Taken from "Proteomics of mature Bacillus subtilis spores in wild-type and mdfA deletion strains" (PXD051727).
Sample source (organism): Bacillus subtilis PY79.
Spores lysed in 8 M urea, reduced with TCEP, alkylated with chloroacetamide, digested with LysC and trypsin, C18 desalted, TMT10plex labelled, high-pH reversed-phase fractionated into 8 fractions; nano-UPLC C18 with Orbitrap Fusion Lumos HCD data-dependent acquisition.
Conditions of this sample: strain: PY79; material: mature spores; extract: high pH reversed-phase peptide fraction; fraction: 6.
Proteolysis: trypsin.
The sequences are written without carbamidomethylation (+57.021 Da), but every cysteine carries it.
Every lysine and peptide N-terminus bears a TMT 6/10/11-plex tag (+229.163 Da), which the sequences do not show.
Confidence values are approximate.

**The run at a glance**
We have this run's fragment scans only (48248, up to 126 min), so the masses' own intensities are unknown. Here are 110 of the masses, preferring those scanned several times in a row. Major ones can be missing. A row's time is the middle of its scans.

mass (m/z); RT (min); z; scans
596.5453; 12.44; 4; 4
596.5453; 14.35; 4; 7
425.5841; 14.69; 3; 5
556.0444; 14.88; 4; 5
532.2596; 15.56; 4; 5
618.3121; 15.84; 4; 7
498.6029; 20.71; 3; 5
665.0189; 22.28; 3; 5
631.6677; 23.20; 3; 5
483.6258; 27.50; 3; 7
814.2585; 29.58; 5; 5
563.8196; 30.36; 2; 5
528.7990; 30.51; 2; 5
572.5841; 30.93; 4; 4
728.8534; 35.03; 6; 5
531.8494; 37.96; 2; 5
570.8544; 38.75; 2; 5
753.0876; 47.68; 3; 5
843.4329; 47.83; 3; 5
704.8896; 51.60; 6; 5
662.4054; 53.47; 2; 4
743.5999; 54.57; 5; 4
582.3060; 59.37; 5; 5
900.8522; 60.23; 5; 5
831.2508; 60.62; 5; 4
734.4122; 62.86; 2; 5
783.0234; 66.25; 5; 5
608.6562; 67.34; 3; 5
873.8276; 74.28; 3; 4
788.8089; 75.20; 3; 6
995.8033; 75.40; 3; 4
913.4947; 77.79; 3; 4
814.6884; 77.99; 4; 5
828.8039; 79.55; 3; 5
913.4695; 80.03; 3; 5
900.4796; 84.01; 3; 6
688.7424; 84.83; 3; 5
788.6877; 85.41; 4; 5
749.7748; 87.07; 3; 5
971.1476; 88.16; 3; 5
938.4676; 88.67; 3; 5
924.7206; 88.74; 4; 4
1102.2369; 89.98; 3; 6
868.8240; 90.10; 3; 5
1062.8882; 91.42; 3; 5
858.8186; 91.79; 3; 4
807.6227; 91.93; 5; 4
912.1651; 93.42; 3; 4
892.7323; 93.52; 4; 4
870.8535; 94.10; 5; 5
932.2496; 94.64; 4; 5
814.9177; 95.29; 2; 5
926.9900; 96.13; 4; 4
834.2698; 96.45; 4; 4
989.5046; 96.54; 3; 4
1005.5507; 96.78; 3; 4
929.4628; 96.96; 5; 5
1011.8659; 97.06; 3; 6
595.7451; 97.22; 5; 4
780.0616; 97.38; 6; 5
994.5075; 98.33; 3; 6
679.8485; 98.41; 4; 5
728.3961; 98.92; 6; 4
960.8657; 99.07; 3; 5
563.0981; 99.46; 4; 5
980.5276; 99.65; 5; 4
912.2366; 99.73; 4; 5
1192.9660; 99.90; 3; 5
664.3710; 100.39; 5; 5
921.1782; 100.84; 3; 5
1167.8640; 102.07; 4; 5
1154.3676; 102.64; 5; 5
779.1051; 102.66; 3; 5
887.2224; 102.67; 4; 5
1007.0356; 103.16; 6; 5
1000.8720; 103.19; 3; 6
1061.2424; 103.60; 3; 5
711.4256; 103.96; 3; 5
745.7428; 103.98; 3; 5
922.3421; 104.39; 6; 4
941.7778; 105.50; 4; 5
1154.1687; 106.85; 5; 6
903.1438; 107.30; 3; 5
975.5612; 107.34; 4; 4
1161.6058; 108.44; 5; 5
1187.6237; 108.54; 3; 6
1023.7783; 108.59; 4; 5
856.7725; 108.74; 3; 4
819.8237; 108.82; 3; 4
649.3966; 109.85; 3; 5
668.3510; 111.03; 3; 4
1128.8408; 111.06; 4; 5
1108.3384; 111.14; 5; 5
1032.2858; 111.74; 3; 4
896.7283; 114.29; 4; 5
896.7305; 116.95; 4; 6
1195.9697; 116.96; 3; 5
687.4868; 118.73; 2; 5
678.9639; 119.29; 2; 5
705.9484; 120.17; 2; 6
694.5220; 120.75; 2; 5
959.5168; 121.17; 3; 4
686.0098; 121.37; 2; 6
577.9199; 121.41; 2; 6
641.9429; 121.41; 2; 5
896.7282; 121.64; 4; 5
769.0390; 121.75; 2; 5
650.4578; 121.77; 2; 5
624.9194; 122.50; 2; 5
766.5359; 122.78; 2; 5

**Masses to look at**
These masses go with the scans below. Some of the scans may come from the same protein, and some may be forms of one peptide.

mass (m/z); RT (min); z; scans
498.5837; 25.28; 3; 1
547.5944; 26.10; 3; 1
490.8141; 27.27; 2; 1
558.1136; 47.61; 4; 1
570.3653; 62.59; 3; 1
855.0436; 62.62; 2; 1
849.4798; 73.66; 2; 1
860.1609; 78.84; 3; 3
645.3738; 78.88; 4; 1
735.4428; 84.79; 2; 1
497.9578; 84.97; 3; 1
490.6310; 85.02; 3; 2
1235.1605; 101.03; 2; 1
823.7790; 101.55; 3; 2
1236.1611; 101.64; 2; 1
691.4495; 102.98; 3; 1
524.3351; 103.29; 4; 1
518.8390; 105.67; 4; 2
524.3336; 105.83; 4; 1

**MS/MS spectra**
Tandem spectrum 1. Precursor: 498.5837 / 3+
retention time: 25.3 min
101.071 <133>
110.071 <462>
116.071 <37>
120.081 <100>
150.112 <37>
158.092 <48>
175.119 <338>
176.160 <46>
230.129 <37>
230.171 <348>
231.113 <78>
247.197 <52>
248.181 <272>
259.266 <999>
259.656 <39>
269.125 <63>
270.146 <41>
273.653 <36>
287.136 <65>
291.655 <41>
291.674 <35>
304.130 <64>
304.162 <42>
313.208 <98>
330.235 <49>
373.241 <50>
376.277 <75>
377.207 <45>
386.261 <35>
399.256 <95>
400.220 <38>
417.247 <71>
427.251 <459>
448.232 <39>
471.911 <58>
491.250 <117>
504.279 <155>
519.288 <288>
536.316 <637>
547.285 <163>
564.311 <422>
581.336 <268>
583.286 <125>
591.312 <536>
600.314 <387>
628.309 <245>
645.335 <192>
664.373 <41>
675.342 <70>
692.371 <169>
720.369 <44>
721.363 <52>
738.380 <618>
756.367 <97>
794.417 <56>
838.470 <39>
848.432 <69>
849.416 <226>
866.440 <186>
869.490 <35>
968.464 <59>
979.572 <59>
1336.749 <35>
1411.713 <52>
Candidate: M(+15.99)NHQFSSLER [almost certain, 99%]
Source protein: Aerobic glycerol-3-phosphate dehydrogenase (glpD, P18158)
Labelled peaks: 175.119 y1; 304.162 y2; 417.247 y3; 504.279 y4; 591.312 y5; 738.380 y6; 866.440 y7; 377.207 b1; 491.250 b2; 628.309 b3; 756.367 b4; 158.092 y1-NH3; 287.136 y2-NH3; 400.220 y3-NH3; 720.369 y6-H2O; 848.432 y7-H2O; 849.416 y7-NH3; 427.251 b2-CH4SO; 564.311 b3-CH4SO; 692.371 b4-CH4SO; 600.314 a3; 101.071 imm. Q; 110.071 imm. H; 120.081 imm. F; 230.171 tag ion

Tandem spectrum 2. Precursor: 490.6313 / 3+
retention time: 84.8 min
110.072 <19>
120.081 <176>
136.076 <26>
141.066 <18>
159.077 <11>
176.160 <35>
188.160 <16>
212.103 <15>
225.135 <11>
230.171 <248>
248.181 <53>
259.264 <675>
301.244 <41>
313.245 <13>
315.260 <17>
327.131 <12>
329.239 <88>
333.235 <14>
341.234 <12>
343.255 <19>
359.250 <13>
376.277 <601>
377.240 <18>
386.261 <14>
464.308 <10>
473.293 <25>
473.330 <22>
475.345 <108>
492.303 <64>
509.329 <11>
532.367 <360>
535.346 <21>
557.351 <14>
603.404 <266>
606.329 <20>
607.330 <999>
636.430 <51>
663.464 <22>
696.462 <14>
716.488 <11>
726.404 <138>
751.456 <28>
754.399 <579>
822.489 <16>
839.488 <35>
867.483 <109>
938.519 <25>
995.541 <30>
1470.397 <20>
Candidate: VYDFLAGVK [almost certain, 99%]
Source protein: Aerobic glycerol-3-phosphate dehydrogenase (glpD, P18158)
Labelled peaks: 376.277 y1; 475.345 y2; 532.367 y3; 603.404 y4; 716.488 y5; 329.239 b1; 492.303 b2; 607.330 b3; 754.399 b4; 867.483 b5; 938.519 b6; 995.541 b7; 359.250 y1-NH3; 301.244 a1; 464.308 a2; 726.404 a4; 839.488 a5; 120.081 imm. F; 136.076 imm. Y; 230.171 tag ion

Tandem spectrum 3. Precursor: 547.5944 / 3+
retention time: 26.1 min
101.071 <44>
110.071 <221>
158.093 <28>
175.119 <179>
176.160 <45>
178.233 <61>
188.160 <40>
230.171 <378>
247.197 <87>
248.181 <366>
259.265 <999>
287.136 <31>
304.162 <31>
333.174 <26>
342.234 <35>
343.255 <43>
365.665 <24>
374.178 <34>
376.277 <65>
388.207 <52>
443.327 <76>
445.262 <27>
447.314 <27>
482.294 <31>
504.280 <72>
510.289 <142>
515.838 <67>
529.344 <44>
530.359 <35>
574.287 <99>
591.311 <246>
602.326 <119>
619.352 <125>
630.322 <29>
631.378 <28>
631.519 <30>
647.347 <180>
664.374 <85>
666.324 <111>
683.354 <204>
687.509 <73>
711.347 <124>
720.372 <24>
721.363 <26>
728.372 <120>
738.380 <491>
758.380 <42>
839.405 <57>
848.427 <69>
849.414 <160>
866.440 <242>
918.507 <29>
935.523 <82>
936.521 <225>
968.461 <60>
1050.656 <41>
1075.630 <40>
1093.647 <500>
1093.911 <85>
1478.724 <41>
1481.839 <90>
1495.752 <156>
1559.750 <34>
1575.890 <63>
Relative to scan 1, this peptide measures about 147.03 Da heavier. Recurring here: that scan's y1, y2, y4, y5, y6 and y7.
Candidate: M(+15.99)M(+15.99)NHQFSSLER [almost certain, 99%]
Source protein: Aerobic glycerol-3-phosphate dehydrogenase (glpD, P18158)
Labelled peaks: 175.119 y1; 304.162 y2; 504.280 y4; 591.311 y5; 738.380 y6; 866.440 y7; 158.093 y1-NH3; 287.136 y2-NH3; 574.287 y5-NH3; 720.372 y6-H2O; 848.427 y7-H2O; 849.414 y7-NH3; 711.347 b4-CH4SO; 839.405 b5-CH4SO; 101.071 imm. Q; 110.071 imm. H; 230.171 tag ion

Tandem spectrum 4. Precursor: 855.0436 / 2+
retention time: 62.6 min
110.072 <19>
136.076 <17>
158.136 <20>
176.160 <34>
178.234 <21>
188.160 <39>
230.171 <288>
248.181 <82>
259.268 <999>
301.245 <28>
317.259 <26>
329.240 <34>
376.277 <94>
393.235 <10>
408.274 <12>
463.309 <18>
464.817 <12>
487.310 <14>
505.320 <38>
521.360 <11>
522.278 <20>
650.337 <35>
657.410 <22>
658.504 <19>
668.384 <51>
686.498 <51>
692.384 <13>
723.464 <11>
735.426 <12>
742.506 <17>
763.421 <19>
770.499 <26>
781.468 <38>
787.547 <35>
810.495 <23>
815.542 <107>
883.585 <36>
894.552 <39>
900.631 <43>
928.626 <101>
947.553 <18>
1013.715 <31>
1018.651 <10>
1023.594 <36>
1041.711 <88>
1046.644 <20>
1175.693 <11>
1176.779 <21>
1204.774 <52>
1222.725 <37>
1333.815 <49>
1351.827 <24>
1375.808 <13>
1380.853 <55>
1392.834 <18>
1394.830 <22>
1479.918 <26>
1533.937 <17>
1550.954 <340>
Candidate: VKELLYEK [almost certain, 99%]
Source protein: Aerobic glycerol-3-phosphate dehydrogenase (glpD, P18158)
Labelled peaks: 376.277 y1; 505.320 y2; 668.384 y3; 781.468 y4; 894.552 y5; 1023.594 y6; 1380.853 y7; 329.240 b1; 686.498 b2; 815.542 b3; 928.626 b4; 464.817 b4^2+; 1041.711 b5; 521.360 b5^2+; 1204.774 b6; 1333.815 b7; 487.310 y2-H2O; 301.245 a1; 658.504 a2; 787.547 a3; 900.631 a4; 1013.715 a5; 1176.779 a6; 136.076 imm. Y; 230.171 tag ion
Further peaks fit a co-eluting peptide: YEQIHSFLSK, 2+, precursor 855.48. Ions: 463.309 y2; 522.278 b2; 650.337 b3; 723.464 y4; 763.421 b4; 810.495 y5; 947.553 y6

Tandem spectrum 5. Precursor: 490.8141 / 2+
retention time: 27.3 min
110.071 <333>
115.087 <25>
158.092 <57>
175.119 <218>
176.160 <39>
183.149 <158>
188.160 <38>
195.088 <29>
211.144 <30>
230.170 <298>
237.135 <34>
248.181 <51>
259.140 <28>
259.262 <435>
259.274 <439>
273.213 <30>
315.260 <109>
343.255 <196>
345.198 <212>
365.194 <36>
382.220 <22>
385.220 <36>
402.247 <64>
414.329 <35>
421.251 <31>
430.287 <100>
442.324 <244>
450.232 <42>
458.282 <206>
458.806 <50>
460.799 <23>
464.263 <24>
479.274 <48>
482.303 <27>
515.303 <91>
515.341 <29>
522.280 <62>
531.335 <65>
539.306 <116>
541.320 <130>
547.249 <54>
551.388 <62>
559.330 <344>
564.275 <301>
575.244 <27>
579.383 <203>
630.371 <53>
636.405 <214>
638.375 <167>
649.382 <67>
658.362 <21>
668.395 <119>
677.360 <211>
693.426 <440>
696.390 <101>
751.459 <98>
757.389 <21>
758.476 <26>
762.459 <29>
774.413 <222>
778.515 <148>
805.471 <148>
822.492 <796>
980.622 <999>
Candidate: LVHGGLR [almost certain, 99%]
Source protein: Aerobic glycerol-3-phosphate dehydrogenase (glpD, P18158)
Labelled peaks: 175.119 y1; 402.247 y4; 539.306 y5; 638.375 y6; 343.255 b1; 442.324 b2; 579.383 b3; 636.405 b4; 693.426 b5; 158.092 y1-NH3; 385.220 y4-NH3; 522.280 y5-NH3; 315.260 a1; 414.329 a2; 551.388 a3; 482.303 precursor-NH3^2+; 980.622 precursor; 365.194 internal-HGGL; 110.071 imm. H; 230.170 tag ion
Further peaks fit a co-eluting peptide: DITHPINSSTR, 3+, precursor 490.60. Ions: 450.232 y4; 458.282 b2; 559.330 b3; 564.275 y5; 677.360 y6; 696.390 b4; 774.413 y7

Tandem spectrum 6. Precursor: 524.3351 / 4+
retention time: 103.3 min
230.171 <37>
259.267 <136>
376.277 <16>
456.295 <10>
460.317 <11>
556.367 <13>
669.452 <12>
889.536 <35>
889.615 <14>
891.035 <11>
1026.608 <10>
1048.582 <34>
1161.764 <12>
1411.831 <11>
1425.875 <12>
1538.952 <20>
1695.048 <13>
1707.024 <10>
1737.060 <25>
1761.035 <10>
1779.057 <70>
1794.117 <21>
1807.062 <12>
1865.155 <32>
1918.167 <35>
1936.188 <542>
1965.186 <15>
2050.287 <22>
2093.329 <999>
Candidate: AVGVLIEDVLTKK with a sodium ion in place of a proton (+21.982 Da) (unlocalised) [about even, 40%] / something unlisted [about even, 60%]
Source protein: Aerobic glycerol-3-phosphate dehydrogenase (glpD, P18158), if the peptide is right
Labelled peaks: 376.277 y1; 1425.875 y8; 1538.952 y9; 1695.048 y11; 1794.117 y12; 556.367 b4; 669.452 b5; 1048.582 b8; 230.171 tag ion

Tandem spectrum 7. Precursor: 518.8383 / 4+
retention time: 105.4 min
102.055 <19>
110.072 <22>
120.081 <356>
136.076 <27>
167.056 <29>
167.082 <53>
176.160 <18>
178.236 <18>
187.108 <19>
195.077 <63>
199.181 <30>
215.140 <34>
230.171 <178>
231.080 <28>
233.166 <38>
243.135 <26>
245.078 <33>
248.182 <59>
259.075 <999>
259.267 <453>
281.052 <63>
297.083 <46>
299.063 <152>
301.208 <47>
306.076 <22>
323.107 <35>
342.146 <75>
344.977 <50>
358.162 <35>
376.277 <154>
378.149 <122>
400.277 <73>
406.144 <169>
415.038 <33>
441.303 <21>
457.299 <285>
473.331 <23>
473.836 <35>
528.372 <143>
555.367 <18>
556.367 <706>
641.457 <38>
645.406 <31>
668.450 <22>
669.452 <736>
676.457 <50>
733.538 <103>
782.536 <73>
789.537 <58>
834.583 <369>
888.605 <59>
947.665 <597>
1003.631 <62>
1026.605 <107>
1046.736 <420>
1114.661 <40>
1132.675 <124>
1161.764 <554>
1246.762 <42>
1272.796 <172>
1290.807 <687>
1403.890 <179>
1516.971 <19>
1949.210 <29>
Candidate: AVGVLIEDVLTKK [almost certain, 99%]
Source protein: Aerobic glycerol-3-phosphate dehydrogenase (glpD, P18158)
Labelled peaks: 376.277 y1; 733.538 y2; 834.583 y3; 947.665 y4; 1046.736 y5; 1161.764 y6; 1290.807 y7; 1403.890 y8; 1516.971 y9; 301.208 b1; 400.277 b2; 457.299 b3; 556.367 b4; 669.452 b5; 782.536 b6; 1026.605 b8; 1272.796 y7-H2O; 528.372 a4; 641.457 a5; 215.140 internal-LT; 243.135 internal-IE; 245.078 internal-ED; 358.162 internal-IED; 102.055 imm. E; 230.171 tag ion

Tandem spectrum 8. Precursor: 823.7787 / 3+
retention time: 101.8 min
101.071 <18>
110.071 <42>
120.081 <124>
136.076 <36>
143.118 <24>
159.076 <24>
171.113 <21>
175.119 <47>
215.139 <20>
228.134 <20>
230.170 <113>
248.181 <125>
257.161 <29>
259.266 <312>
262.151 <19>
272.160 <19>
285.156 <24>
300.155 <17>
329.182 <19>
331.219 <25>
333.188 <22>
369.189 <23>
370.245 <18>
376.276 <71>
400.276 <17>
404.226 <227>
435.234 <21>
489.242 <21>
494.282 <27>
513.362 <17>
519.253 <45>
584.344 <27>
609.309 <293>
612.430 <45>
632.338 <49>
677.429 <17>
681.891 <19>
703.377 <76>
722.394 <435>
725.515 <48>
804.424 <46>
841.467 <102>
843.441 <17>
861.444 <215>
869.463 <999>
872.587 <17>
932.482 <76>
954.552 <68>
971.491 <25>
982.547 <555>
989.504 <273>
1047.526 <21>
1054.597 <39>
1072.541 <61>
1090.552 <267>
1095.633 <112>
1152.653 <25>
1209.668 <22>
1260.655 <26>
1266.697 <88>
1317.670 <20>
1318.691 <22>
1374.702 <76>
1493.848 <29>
Candidate: TYDLFIIGGGITGAGTALDAASR [almost certain, 99%]
Source protein: Aerobic glycerol-3-phosphate dehydrogenase (glpD, P18158)
Labelled peaks: 175.119 y1; 262.151 y2; 333.188 y3; 404.226 y4; 519.253 y5; 632.338 y6; 703.377 y7; 804.424 y8; 861.444 y9; 932.482 y10; 989.504 y11; 1090.552 y12; 1260.655 y14; 1317.670 y15; 1374.702 y16; 331.219 b1; 494.282 b2; 609.309 b3; 722.394 b4; 869.463 b5; 982.547 b6; 1095.633 b7; 1152.653 b8; 1209.668 b9; 1266.697 b10; 843.441 y9-H2O; 971.491 y11-H2O; 1072.541 y12-H2O; 841.467 a5; 954.552 a6; 143.118 internal-IG-CO; 159.076 internal-TG; 171.113 internal-IG; 215.139 internal-IT; 228.134 internal-IGG; 272.160 internal-GIT; 285.156 internal-IGGG; 300.155 internal-ALD; 329.182 internal-GGIT; 120.081 imm. F; 136.076 imm. Y; 230.170 tag ion

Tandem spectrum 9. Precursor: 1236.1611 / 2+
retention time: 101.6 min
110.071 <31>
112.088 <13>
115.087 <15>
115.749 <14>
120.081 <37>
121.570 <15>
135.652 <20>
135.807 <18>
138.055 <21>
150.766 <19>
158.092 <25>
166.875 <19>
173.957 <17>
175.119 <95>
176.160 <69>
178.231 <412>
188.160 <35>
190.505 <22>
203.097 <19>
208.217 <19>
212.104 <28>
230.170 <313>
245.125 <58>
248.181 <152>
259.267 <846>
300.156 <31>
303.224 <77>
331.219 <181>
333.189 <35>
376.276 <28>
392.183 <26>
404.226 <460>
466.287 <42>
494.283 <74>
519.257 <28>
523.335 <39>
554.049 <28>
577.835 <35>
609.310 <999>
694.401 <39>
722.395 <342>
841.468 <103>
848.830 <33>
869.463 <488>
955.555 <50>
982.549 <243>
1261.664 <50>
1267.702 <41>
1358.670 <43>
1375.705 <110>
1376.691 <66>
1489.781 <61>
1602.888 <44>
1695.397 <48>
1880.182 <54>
Candidate: TYDLFIIGGGITGAGTALDAASR via the M+2 peak [highly likely, 90%]
Source protein: Aerobic glycerol-3-phosphate dehydrogenase (glpD, P18158)
Labelled peaks: 175.119 y1; 333.189 y3; 404.226 y4; 519.257 y5; 331.219 b1; 494.283 b2; 609.310 b3; 722.395 b4; 869.463 b5; 982.549 b6; 158.092 y1-NH3; 245.125 y2-NH3; 303.224 a1; 466.287 a2; 694.401 a4; 841.468 a5; 300.156 internal-ALD; 392.183 internal-YDL; 112.088 imm. R-NH3; 120.081 imm. F; 230.170 tag ion

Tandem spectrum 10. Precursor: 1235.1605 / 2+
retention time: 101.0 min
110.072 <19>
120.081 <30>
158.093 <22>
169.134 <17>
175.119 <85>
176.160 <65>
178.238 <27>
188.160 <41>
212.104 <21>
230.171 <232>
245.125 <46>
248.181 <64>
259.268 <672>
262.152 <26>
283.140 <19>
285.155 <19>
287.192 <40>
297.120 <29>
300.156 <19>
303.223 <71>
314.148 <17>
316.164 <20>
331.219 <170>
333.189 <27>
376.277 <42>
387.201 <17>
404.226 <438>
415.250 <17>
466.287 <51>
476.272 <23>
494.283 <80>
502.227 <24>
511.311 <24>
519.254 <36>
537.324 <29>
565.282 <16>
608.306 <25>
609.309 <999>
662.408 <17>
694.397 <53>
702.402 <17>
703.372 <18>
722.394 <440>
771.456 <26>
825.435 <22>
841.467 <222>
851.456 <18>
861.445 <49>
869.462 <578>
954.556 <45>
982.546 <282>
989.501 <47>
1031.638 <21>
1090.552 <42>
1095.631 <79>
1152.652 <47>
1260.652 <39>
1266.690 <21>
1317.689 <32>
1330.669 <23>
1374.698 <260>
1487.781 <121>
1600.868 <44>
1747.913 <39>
The same neutral mass as scan 8, at another charge. Recurring here: that scan's y5, y7, y9, y11, y12, y14, y15 and y16.
Candidate: TYDLFIIGGGITGAGTALDAASR [almost certain, 99%]
Source protein: Aerobic glycerol-3-phosphate dehydrogenase (glpD, P18158)
Labelled peaks: 175.119 y1; 262.152 y2; 333.189 y3; 404.226 y4; 519.254 y5; 703.372 y7; 861.445 y9; 989.501 y11; 1090.552 y12; 1260.652 y14; 1317.689 y15; 1374.698 y16; 1487.781 y17; 1600.868 y18; 331.219 b1; 494.283 b2; 609.309 b3; 722.394 b4; 869.462 b5; 982.546 b6; 1095.631 b7; 1152.652 b8; 1266.690 b10; 158.093 y1-NH3; 245.125 y2-NH3; 316.164 y3-NH3; 387.201 y4-NH3; 502.227 y5-NH3; 476.272 b2-H2O; 851.456 b5-H2O; 303.223 a1; 466.287 a2; 694.397 a4; 841.467 a5; 954.556 a6; 285.155 internal-IGGG; 300.156 internal-ALD; 120.081 imm. F; 230.171 tag ion

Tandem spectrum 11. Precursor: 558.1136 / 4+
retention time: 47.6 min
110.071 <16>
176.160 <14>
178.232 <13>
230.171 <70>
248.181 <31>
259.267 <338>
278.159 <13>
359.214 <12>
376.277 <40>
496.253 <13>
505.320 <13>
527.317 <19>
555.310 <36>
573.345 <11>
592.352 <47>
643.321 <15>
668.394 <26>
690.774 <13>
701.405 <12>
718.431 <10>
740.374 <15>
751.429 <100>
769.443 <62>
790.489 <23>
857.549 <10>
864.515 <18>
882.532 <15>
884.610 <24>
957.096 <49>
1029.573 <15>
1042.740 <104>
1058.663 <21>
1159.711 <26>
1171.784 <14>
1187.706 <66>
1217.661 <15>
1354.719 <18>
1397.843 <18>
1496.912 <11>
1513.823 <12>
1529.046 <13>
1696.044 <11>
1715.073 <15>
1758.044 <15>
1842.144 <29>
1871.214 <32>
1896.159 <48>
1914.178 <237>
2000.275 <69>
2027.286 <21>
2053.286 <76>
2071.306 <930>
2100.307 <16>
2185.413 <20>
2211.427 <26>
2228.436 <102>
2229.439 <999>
Candidate: ETLQKEPLVKK [highly likely, 90%]
Source protein: Aerobic glycerol-3-phosphate dehydrogenase (glpD, P18158)
Labelled peaks: 376.277 y1; 1042.740 y5; 1171.784 y6; 1529.046 y7; 359.214 b1; 573.345 b3; 701.405 b4; 1058.663 b5; 1187.706 b6; 1397.843 b8; 1496.912 b9; 1159.711 a6; 2229.439 precursor; 230.171 tag ion
Further peaks fit a co-eluting peptide: TSHITIVVSEK, 3+, precursor 558.01. Ions: 505.320 y2; 555.310 b3; 592.352 y3; 668.394 b4; 769.443 b5; 790.489 y5; 882.532 b6

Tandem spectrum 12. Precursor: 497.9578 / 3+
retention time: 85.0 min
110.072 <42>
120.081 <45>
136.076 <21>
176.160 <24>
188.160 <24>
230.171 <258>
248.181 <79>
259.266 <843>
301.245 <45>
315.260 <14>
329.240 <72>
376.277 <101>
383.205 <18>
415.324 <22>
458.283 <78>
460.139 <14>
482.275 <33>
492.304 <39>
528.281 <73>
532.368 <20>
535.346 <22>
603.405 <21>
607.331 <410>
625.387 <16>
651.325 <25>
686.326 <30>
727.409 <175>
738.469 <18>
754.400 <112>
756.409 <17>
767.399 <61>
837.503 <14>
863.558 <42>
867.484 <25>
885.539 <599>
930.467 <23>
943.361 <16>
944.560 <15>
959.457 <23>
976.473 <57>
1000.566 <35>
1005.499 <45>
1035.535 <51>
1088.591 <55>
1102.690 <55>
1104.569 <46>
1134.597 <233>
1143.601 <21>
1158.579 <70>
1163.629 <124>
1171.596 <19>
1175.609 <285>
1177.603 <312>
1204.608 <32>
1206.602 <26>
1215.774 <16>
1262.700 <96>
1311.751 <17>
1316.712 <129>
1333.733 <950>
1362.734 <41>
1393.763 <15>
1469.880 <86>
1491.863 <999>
Candidate: unknown

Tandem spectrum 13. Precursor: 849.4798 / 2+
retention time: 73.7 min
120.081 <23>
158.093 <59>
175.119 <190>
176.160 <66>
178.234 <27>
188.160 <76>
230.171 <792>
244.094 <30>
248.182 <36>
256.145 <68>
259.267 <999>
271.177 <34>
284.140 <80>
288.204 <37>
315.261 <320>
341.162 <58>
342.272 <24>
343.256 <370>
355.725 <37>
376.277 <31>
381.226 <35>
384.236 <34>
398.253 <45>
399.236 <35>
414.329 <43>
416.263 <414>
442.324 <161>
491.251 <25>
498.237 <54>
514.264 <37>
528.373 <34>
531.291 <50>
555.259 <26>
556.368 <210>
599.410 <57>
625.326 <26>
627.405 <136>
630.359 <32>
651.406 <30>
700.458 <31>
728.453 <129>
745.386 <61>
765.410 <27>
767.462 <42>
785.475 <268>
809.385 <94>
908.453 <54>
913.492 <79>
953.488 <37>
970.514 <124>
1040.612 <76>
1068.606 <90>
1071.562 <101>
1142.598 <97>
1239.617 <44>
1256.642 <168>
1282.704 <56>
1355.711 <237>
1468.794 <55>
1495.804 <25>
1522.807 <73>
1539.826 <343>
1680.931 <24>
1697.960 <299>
Candidate: IVNATGPWVDQLR [almost certain, 99%]
Source protein: Aerobic glycerol-3-phosphate dehydrogenase (glpD, P18158)
Labelled peaks: 175.119 y1; 288.204 y2; 416.263 y3; 531.291 y4; 630.359 y5; 913.492 y7; 970.514 y8; 1071.562 y9; 1142.598 y10; 1256.642 y11; 1355.711 y12; 343.256 b1; 442.324 b2; 556.368 b3; 627.405 b4; 728.453 b5; 785.475 b6; 1068.606 b8; 1282.704 b10; 158.093 y1-NH3; 271.177 y2-NH3; 398.253 y3-H2O; 399.236 y3-NH3; 514.264 y4-NH3; 953.488 y8-NH3; 1239.617 y11-NH3; 767.462 b6-H2O; 315.261 a1; 414.329 a2; 528.373 a3; 599.410 a4; 700.458 a5; 1040.612 a8; 1697.960 precursor; 244.094 internal-DQ; 256.145 internal-PW-CO; 284.140 internal-PW; 341.162 internal-GPW; 498.237 internal-PWVD; 230.171 tag ion

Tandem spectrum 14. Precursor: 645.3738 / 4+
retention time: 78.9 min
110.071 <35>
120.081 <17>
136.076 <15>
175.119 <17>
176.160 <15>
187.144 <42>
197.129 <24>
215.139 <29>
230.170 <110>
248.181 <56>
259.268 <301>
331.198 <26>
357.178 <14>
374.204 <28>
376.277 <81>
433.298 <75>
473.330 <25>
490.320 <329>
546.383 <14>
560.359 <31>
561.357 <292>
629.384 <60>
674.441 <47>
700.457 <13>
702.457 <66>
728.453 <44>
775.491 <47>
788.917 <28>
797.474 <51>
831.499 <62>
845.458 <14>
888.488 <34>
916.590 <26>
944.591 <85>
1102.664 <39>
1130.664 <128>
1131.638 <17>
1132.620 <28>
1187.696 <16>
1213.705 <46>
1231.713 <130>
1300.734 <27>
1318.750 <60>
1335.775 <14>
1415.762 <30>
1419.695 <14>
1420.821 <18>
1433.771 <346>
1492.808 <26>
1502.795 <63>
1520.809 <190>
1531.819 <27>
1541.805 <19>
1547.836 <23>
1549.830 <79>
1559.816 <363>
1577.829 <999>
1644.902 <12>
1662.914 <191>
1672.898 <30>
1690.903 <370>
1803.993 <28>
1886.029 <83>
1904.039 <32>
Candidate: KDEIWTSDSGLITIAGGK [almost certain, 99%]
Source protein: Aerobic glycerol-3-phosphate dehydrogenase (glpD, P18158)
Labelled peaks: 376.277 y1; 433.298 y2; 490.320 y3; 561.357 y4; 674.441 y5; 775.491 y6; 702.457 b2; 831.499 b3; 944.591 b4; 1130.664 b5; 1231.713 b6; 1318.750 b7; 1433.771 b8; 1520.809 b9; 1577.829 b10; 1690.903 b11; 1803.993 b12; 1213.705 b6-H2O; 1300.734 b7-H2O; 1415.762 b8-H2O; 1502.795 b9-H2O; 1559.816 b10-H2O; 1672.898 b11-H2O; 916.590 a4; 1102.664 a5; 1492.808 a9; 1549.830 a10; 1662.914 a11; 187.144 internal-IT-CO; 197.129 internal-IT-H2O; 215.139 internal-IT; 230.170 tag ion

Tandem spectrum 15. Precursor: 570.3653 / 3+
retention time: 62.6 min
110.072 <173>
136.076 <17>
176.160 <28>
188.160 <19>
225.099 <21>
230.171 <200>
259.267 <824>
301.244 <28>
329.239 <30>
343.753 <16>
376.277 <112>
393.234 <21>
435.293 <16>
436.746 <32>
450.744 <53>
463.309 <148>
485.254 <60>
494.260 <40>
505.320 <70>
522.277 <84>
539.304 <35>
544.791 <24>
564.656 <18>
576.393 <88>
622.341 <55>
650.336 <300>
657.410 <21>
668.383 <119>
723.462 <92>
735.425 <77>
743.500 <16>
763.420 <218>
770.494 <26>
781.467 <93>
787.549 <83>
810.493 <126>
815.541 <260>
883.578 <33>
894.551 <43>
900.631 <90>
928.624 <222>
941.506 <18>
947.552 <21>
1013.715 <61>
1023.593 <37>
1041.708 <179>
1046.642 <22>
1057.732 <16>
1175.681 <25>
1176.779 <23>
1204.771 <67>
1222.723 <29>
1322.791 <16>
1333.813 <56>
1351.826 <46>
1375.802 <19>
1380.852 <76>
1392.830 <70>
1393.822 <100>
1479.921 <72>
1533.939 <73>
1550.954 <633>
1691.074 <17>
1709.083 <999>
Same neutral mass as scan 4, at another charge and at about the same time. Recurring here: that scan's b7, y1, y2, y3, y4, y5, y6 and y7.
Candidate: VKELLYEK [almost certain, 99%]
Source protein: Aerobic glycerol-3-phosphate dehydrogenase (glpD, P18158)
Labelled peaks: 376.277 y1; 505.320 y2; 668.383 y3; 781.467 y4; 894.551 y5; 1023.593 y6; 1380.852 y7; 329.239 b1; 343.753 b2^2+; 815.541 b3; 928.624 b4; 1041.708 b5; 1204.771 b6; 1333.813 b7; 301.244 a1; 787.549 a3; 900.631 a4; 1013.715 a5; 1176.779 a6; 1709.083 precursor; 136.076 imm. Y; 230.171 tag ion

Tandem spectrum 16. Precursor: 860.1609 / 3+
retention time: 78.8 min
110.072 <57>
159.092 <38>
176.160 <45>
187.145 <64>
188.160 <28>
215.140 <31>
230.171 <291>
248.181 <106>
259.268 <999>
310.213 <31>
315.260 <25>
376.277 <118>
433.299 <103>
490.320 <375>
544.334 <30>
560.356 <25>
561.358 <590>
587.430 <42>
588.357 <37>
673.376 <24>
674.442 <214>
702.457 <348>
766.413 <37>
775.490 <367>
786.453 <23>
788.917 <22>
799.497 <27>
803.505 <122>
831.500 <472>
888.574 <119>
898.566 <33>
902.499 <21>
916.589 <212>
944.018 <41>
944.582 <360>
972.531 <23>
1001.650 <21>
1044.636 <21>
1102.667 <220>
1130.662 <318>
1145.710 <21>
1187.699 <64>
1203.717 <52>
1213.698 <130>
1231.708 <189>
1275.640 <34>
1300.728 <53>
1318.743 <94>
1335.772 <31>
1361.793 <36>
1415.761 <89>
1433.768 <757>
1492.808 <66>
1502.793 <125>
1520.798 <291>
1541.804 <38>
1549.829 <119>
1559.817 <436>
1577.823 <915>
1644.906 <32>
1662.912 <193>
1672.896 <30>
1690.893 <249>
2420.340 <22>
The same neutral mass as scan 14, in a different charge state and at about the same time. The peaks in common include scan 14's b10, b11, y1, y2, y3, y4, y5 and y6.
Candidate: KDEIWTSDSGLITIAGGK [almost certain, 99%]
Source protein: Aerobic glycerol-3-phosphate dehydrogenase (glpD, P18158)
Labelled peaks: 376.277 y1; 433.299 y2; 490.320 y3; 561.358 y4; 674.442 y5; 775.490 y6; 888.574 y7; 1001.650 y8; 1145.710 y10; 587.430 b1; 702.457 b2; 831.500 b3; 944.582 b4; 1130.662 b5; 1231.708 b6; 1318.743 b7; 1433.768 b8; 1520.798 b9; 1577.823 b10; 1690.893 b11; 902.499 b12^2+; 544.334 y4-NH3; 1213.698 b6-H2O; 1300.728 b7-H2O; 1415.761 b8-H2O; 1502.793 b9-H2O; 1559.817 b10-H2O; 1672.896 b11-H2O; 944.018 b13-H2O^2+; 803.505 a3; 916.589 a4; 1102.667 a5; 1203.717 a6; 1492.808 a9; 1549.829 a10; 1662.912 a11; 187.145 internal-IT-CO; 215.140 internal-IT; 159.092 imm. W; 230.171 tag ion

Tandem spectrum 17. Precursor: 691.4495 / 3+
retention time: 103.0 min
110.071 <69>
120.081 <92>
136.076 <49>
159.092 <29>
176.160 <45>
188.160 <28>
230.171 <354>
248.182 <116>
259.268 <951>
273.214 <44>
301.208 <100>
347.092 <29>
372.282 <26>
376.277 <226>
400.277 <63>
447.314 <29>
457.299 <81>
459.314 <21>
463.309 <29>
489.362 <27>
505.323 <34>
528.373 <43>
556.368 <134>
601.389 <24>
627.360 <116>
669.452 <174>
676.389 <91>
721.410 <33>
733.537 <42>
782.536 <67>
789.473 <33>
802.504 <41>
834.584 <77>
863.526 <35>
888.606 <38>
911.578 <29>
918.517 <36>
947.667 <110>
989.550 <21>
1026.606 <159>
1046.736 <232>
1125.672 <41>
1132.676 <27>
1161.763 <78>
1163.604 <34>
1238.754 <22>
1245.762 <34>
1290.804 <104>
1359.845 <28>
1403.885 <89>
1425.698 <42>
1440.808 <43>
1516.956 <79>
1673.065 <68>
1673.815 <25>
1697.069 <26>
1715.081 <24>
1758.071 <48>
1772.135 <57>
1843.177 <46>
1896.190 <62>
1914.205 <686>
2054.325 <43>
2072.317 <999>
The same neutral mass as scan 7, in a different charge state, but 2 min earlier. Recurring here: scan 7's y1, y2, y3, y4, y5, y6, y7 and y8.
Candidate: AVGVLIEDVLTKK [almost certain, 99%]
Source protein: Aerobic glycerol-3-phosphate dehydrogenase (glpD, P18158)
Labelled peaks: 376.277 y1; 733.537 y2; 834.584 y3; 947.667 y4; 1046.736 y5; 1161.763 y6; 1290.804 y7; 1403.885 y8; 1673.065 y11; 1772.135 y12; 301.208 b1; 400.277 b2; 457.299 b3; 556.368 b4; 669.452 b5; 782.536 b6; 911.578 b7; 1026.606 b8; 1125.672 b9; 1238.754 b10; 1697.069 b12; 273.214 a1; 372.282 a2; 528.373 a4; 230.171 tag ion

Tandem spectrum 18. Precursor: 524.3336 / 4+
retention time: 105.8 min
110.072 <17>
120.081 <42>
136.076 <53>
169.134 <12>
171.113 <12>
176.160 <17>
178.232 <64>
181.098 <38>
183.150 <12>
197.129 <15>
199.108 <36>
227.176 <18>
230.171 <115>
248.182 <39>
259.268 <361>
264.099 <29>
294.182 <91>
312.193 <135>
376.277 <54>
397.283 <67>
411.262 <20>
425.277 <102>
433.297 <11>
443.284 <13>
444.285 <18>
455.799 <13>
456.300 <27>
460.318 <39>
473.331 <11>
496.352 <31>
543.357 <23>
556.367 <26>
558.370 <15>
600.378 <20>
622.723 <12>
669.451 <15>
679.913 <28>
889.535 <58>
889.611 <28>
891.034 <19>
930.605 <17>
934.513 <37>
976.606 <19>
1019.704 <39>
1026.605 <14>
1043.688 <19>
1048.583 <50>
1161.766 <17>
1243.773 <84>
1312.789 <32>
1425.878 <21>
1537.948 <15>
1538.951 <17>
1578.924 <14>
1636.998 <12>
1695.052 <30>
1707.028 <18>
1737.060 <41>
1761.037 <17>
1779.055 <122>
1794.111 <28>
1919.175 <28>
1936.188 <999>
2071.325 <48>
Candidate: AVGVLIEDVLTKK plus a sodium ion in place of a proton (+21.982 Da), site not determined [about even, 40%] / something unlisted [about even, 60%]
Source protein: Aerobic glycerol-3-phosphate dehydrogenase (glpD, P18158), if the peptide is right
Labelled peaks: 376.277 y1; 1312.789 y7; 1425.878 y8; 1538.951 y9; 1695.052 y11; 1794.111 y12; 556.367 b4; 669.451 b5; 1048.583 b8; 230.171 tag ion

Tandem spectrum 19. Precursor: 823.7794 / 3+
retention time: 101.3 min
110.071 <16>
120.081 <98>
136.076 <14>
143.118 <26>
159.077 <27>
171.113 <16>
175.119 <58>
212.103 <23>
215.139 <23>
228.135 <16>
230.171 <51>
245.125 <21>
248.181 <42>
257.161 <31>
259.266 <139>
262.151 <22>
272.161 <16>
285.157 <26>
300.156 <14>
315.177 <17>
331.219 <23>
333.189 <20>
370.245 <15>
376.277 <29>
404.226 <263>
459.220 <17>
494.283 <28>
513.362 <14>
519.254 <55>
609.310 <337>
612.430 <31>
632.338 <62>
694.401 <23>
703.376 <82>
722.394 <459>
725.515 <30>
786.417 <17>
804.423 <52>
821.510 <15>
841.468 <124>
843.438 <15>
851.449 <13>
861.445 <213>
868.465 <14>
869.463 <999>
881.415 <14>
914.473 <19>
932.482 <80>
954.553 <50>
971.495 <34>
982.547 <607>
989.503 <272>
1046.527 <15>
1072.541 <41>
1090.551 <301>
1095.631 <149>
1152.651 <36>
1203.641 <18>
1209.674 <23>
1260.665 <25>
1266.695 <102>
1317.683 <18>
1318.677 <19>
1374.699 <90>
The same precursor as scan 8. The peaks in common include scan 8's y8, y9, y10, y11, y12, y14, y15 and y16.
Candidate: TYDLFIIGGGITGAGTALDAASR [almost certain, 99%]
Source protein: Aerobic glycerol-3-phosphate dehydrogenase (glpD, P18158)
Labelled peaks: 175.119 y1; 262.151 y2; 333.189 y3; 404.226 y4; 519.254 y5; 632.338 y6; 703.376 y7; 804.423 y8; 861.445 y9; 932.482 y10; 989.503 y11; 1090.551 y12; 1203.641 y13; 1260.665 y14; 1317.683 y15; 1374.699 y16; 331.219 b1; 494.283 b2; 609.310 b3; 722.394 b4; 869.463 b5; 982.547 b6; 1095.631 b7; 1152.651 b8; 1209.674 b9; 1266.695 b10; 245.125 y2-NH3; 315.177 y3-H2O; 786.417 y8-H2O; 843.438 y9-H2O; 914.473 y10-H2O; 971.495 y11-H2O; 1072.541 y12-H2O; 851.449 b5-H2O; 694.401 a4; 841.468 a5; 954.553 a6; 143.118 internal-IG-CO; 159.077 internal-TG; 171.113 internal-IG; 215.139 internal-IT; 228.135 internal-IGG; 272.161 internal-GIT; 285.157 internal-IGGG; 300.156 internal-ALD; 120.081 imm. F; 136.076 imm. Y; 230.171 tag ion; 1318.677 y15 isotope

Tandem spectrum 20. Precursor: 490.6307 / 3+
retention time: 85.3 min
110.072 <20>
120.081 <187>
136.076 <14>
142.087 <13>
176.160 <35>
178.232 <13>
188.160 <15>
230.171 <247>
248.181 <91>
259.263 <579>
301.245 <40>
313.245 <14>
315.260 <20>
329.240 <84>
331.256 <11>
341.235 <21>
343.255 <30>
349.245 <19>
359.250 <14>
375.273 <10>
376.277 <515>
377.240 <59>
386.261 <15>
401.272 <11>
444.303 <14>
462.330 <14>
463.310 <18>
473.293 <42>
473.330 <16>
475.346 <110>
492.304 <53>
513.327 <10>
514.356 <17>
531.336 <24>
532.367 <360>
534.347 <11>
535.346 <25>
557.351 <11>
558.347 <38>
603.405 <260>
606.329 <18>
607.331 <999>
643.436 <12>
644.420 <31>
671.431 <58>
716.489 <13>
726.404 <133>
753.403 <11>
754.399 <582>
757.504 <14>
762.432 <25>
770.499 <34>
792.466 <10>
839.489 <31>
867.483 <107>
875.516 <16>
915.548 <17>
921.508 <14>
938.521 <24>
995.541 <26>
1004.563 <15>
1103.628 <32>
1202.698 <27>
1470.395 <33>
The same precursor as scan 2. Shared peaks include that scan's b5, b6, b7, y1, y2, y3, y4 and y5.
Candidate: VYDFLAGVK [almost certain, 99%]
Source protein: Aerobic glycerol-3-phosphate dehydrogenase (glpD, P18158)
Labelled peaks: 376.277 y1; 475.346 y2; 532.367 y3; 603.405 y4; 716.489 y5; 329.240 b1; 492.304 b2; 607.331 b3; 754.399 b4; 867.483 b5; 938.521 b6; 995.541 b7; 359.250 y1-NH3; 514.356 y3-H2O; 301.245 a1; 726.404 a4; 839.489 a5; 120.081 imm. F; 136.076 imm. Y; 230.171 tag ion

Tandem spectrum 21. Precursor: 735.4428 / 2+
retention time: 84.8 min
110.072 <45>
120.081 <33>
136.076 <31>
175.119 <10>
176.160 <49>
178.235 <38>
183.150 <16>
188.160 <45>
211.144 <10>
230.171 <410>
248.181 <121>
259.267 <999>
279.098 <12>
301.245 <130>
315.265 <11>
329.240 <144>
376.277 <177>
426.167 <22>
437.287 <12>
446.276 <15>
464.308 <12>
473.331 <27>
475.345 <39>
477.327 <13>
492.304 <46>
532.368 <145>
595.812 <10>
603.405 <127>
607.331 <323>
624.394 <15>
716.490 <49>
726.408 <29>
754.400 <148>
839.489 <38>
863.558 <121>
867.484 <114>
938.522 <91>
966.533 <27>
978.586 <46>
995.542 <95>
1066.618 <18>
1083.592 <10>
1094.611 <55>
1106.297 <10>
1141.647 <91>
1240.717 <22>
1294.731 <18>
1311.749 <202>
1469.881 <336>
The same neutral mass as scan 20, at another charge and at about the same time. Recurring here: that scan's b5, b6, b7, y1, y2, y3, y4 and y5.
Candidate: VYDFLAGVK [almost certain, 99%]
Source protein: Aerobic glycerol-3-phosphate dehydrogenase (glpD, P18158)
Labelled peaks: 376.277 y1; 475.345 y2; 532.368 y3; 603.405 y4; 716.490 y5; 863.558 y6; 978.586 y7; 1141.647 y8; 329.240 b1; 492.304 b2; 607.331 b3; 754.400 b4; 867.484 b5; 938.522 b6; 995.542 b7; 1094.611 b8; 301.245 a1; 464.308 a2; 726.408 a4; 839.489 a5; 1066.618 a8; 1469.881 precursor; 279.098 internal-YD; 426.167 internal-YDF; 120.081 imm. F; 136.076 imm. Y; 230.171 tag ion

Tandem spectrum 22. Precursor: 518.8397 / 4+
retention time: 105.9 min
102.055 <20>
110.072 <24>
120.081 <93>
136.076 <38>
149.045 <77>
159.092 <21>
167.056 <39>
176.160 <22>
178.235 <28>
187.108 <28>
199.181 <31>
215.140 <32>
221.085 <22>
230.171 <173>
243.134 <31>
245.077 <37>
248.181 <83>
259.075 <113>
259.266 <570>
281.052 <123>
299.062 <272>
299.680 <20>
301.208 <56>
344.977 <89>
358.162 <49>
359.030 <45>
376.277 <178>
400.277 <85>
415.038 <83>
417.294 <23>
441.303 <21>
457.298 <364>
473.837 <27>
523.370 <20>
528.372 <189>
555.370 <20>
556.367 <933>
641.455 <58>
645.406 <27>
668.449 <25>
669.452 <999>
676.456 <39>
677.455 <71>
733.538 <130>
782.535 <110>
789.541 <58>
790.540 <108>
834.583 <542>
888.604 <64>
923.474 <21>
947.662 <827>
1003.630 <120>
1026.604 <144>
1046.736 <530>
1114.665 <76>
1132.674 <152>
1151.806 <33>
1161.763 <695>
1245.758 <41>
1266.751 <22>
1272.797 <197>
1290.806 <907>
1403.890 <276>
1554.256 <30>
Same neutral mass as scan 17, at another charge, but 3 min later. The peaks in common include that scan's y1, y2, y3, y4, y5, y6, y7 and y8.
Candidate: AVGVLIEDVLTKK [almost certain, 99%]
Source protein: Aerobic glycerol-3-phosphate dehydrogenase (glpD, P18158)
Labelled peaks: 376.277 y1; 733.538 y2; 834.583 y3; 947.662 y4; 1046.736 y5; 1161.763 y6; 1290.806 y7; 1403.890 y8; 301.208 b1; 400.277 b2; 457.298 b3; 556.367 b4; 669.452 b5; 782.535 b6; 1026.604 b8; 1272.797 y7-H2O; 528.372 a4; 641.455 a5; 215.140 internal-LT; 243.134 internal-IE; 245.077 internal-ED; 358.162 internal-IED; 102.055 imm. E; 230.171 tag ion

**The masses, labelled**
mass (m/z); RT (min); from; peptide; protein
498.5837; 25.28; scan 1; M(+15.99)NHQFSSLER; glpD
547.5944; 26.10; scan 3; M(+15.99)M(+15.99)NHQFSSLER; glpD
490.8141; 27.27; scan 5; LVHGGLR; glpD
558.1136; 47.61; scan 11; ETLQKEPLVKK; glpD
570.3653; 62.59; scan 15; VKELLYEK; glpD
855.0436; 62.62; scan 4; VKELLYEK; glpD
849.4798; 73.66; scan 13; IVNATGPWVDQLR; glpD
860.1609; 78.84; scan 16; KDEIWTSDSGLITIAGGK; glpD
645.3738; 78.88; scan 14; KDEIWTSDSGLITIAGGK; glpD
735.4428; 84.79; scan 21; VYDFLAGVK; glpD
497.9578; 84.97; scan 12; unknown; -
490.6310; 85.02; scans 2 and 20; VYDFLAGVK; glpD
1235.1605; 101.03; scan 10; TYDLFIIGGGITGAGTALDAASR; glpD
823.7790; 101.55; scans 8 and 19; TYDLFIIGGGITGAGTALDAASR; glpD
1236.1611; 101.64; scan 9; TYDLFIIGGGITGAGTALDAASR via the M+2 peak; glpD
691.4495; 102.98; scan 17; AVGVLIEDVLTKK; glpD
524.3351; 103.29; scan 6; AVGVLIEDVLTKK and a sodium ion in place of a proton (+21.982 Da), position not fixed by the fragments (only a guess); glpD, if the peptide is right
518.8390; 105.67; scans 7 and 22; AVGVLIEDVLTKK; glpD
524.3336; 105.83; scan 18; AVGVLIEDVLTKK + a sodium ion in place of a proton (+21.982 Da) (site open) (only a guess); glpD, if the peptide is right

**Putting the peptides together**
- Scans 1, 2, 3, 4, 5, 7, 8, 9, 10, 11, 13, 14, 15, 16, 17, 19, 20, 21 and 22: 10 peptides of Aerobic glycerol-3-phosphate dehydrogenase (glpD, P18158). These scans cover residues 1-11, 22-44, 67-73, 127-135, 147-157, 197-204, 207-219, 228-240 and 359-376 of its 555 residues. Scans 6 and 18 may belong here too.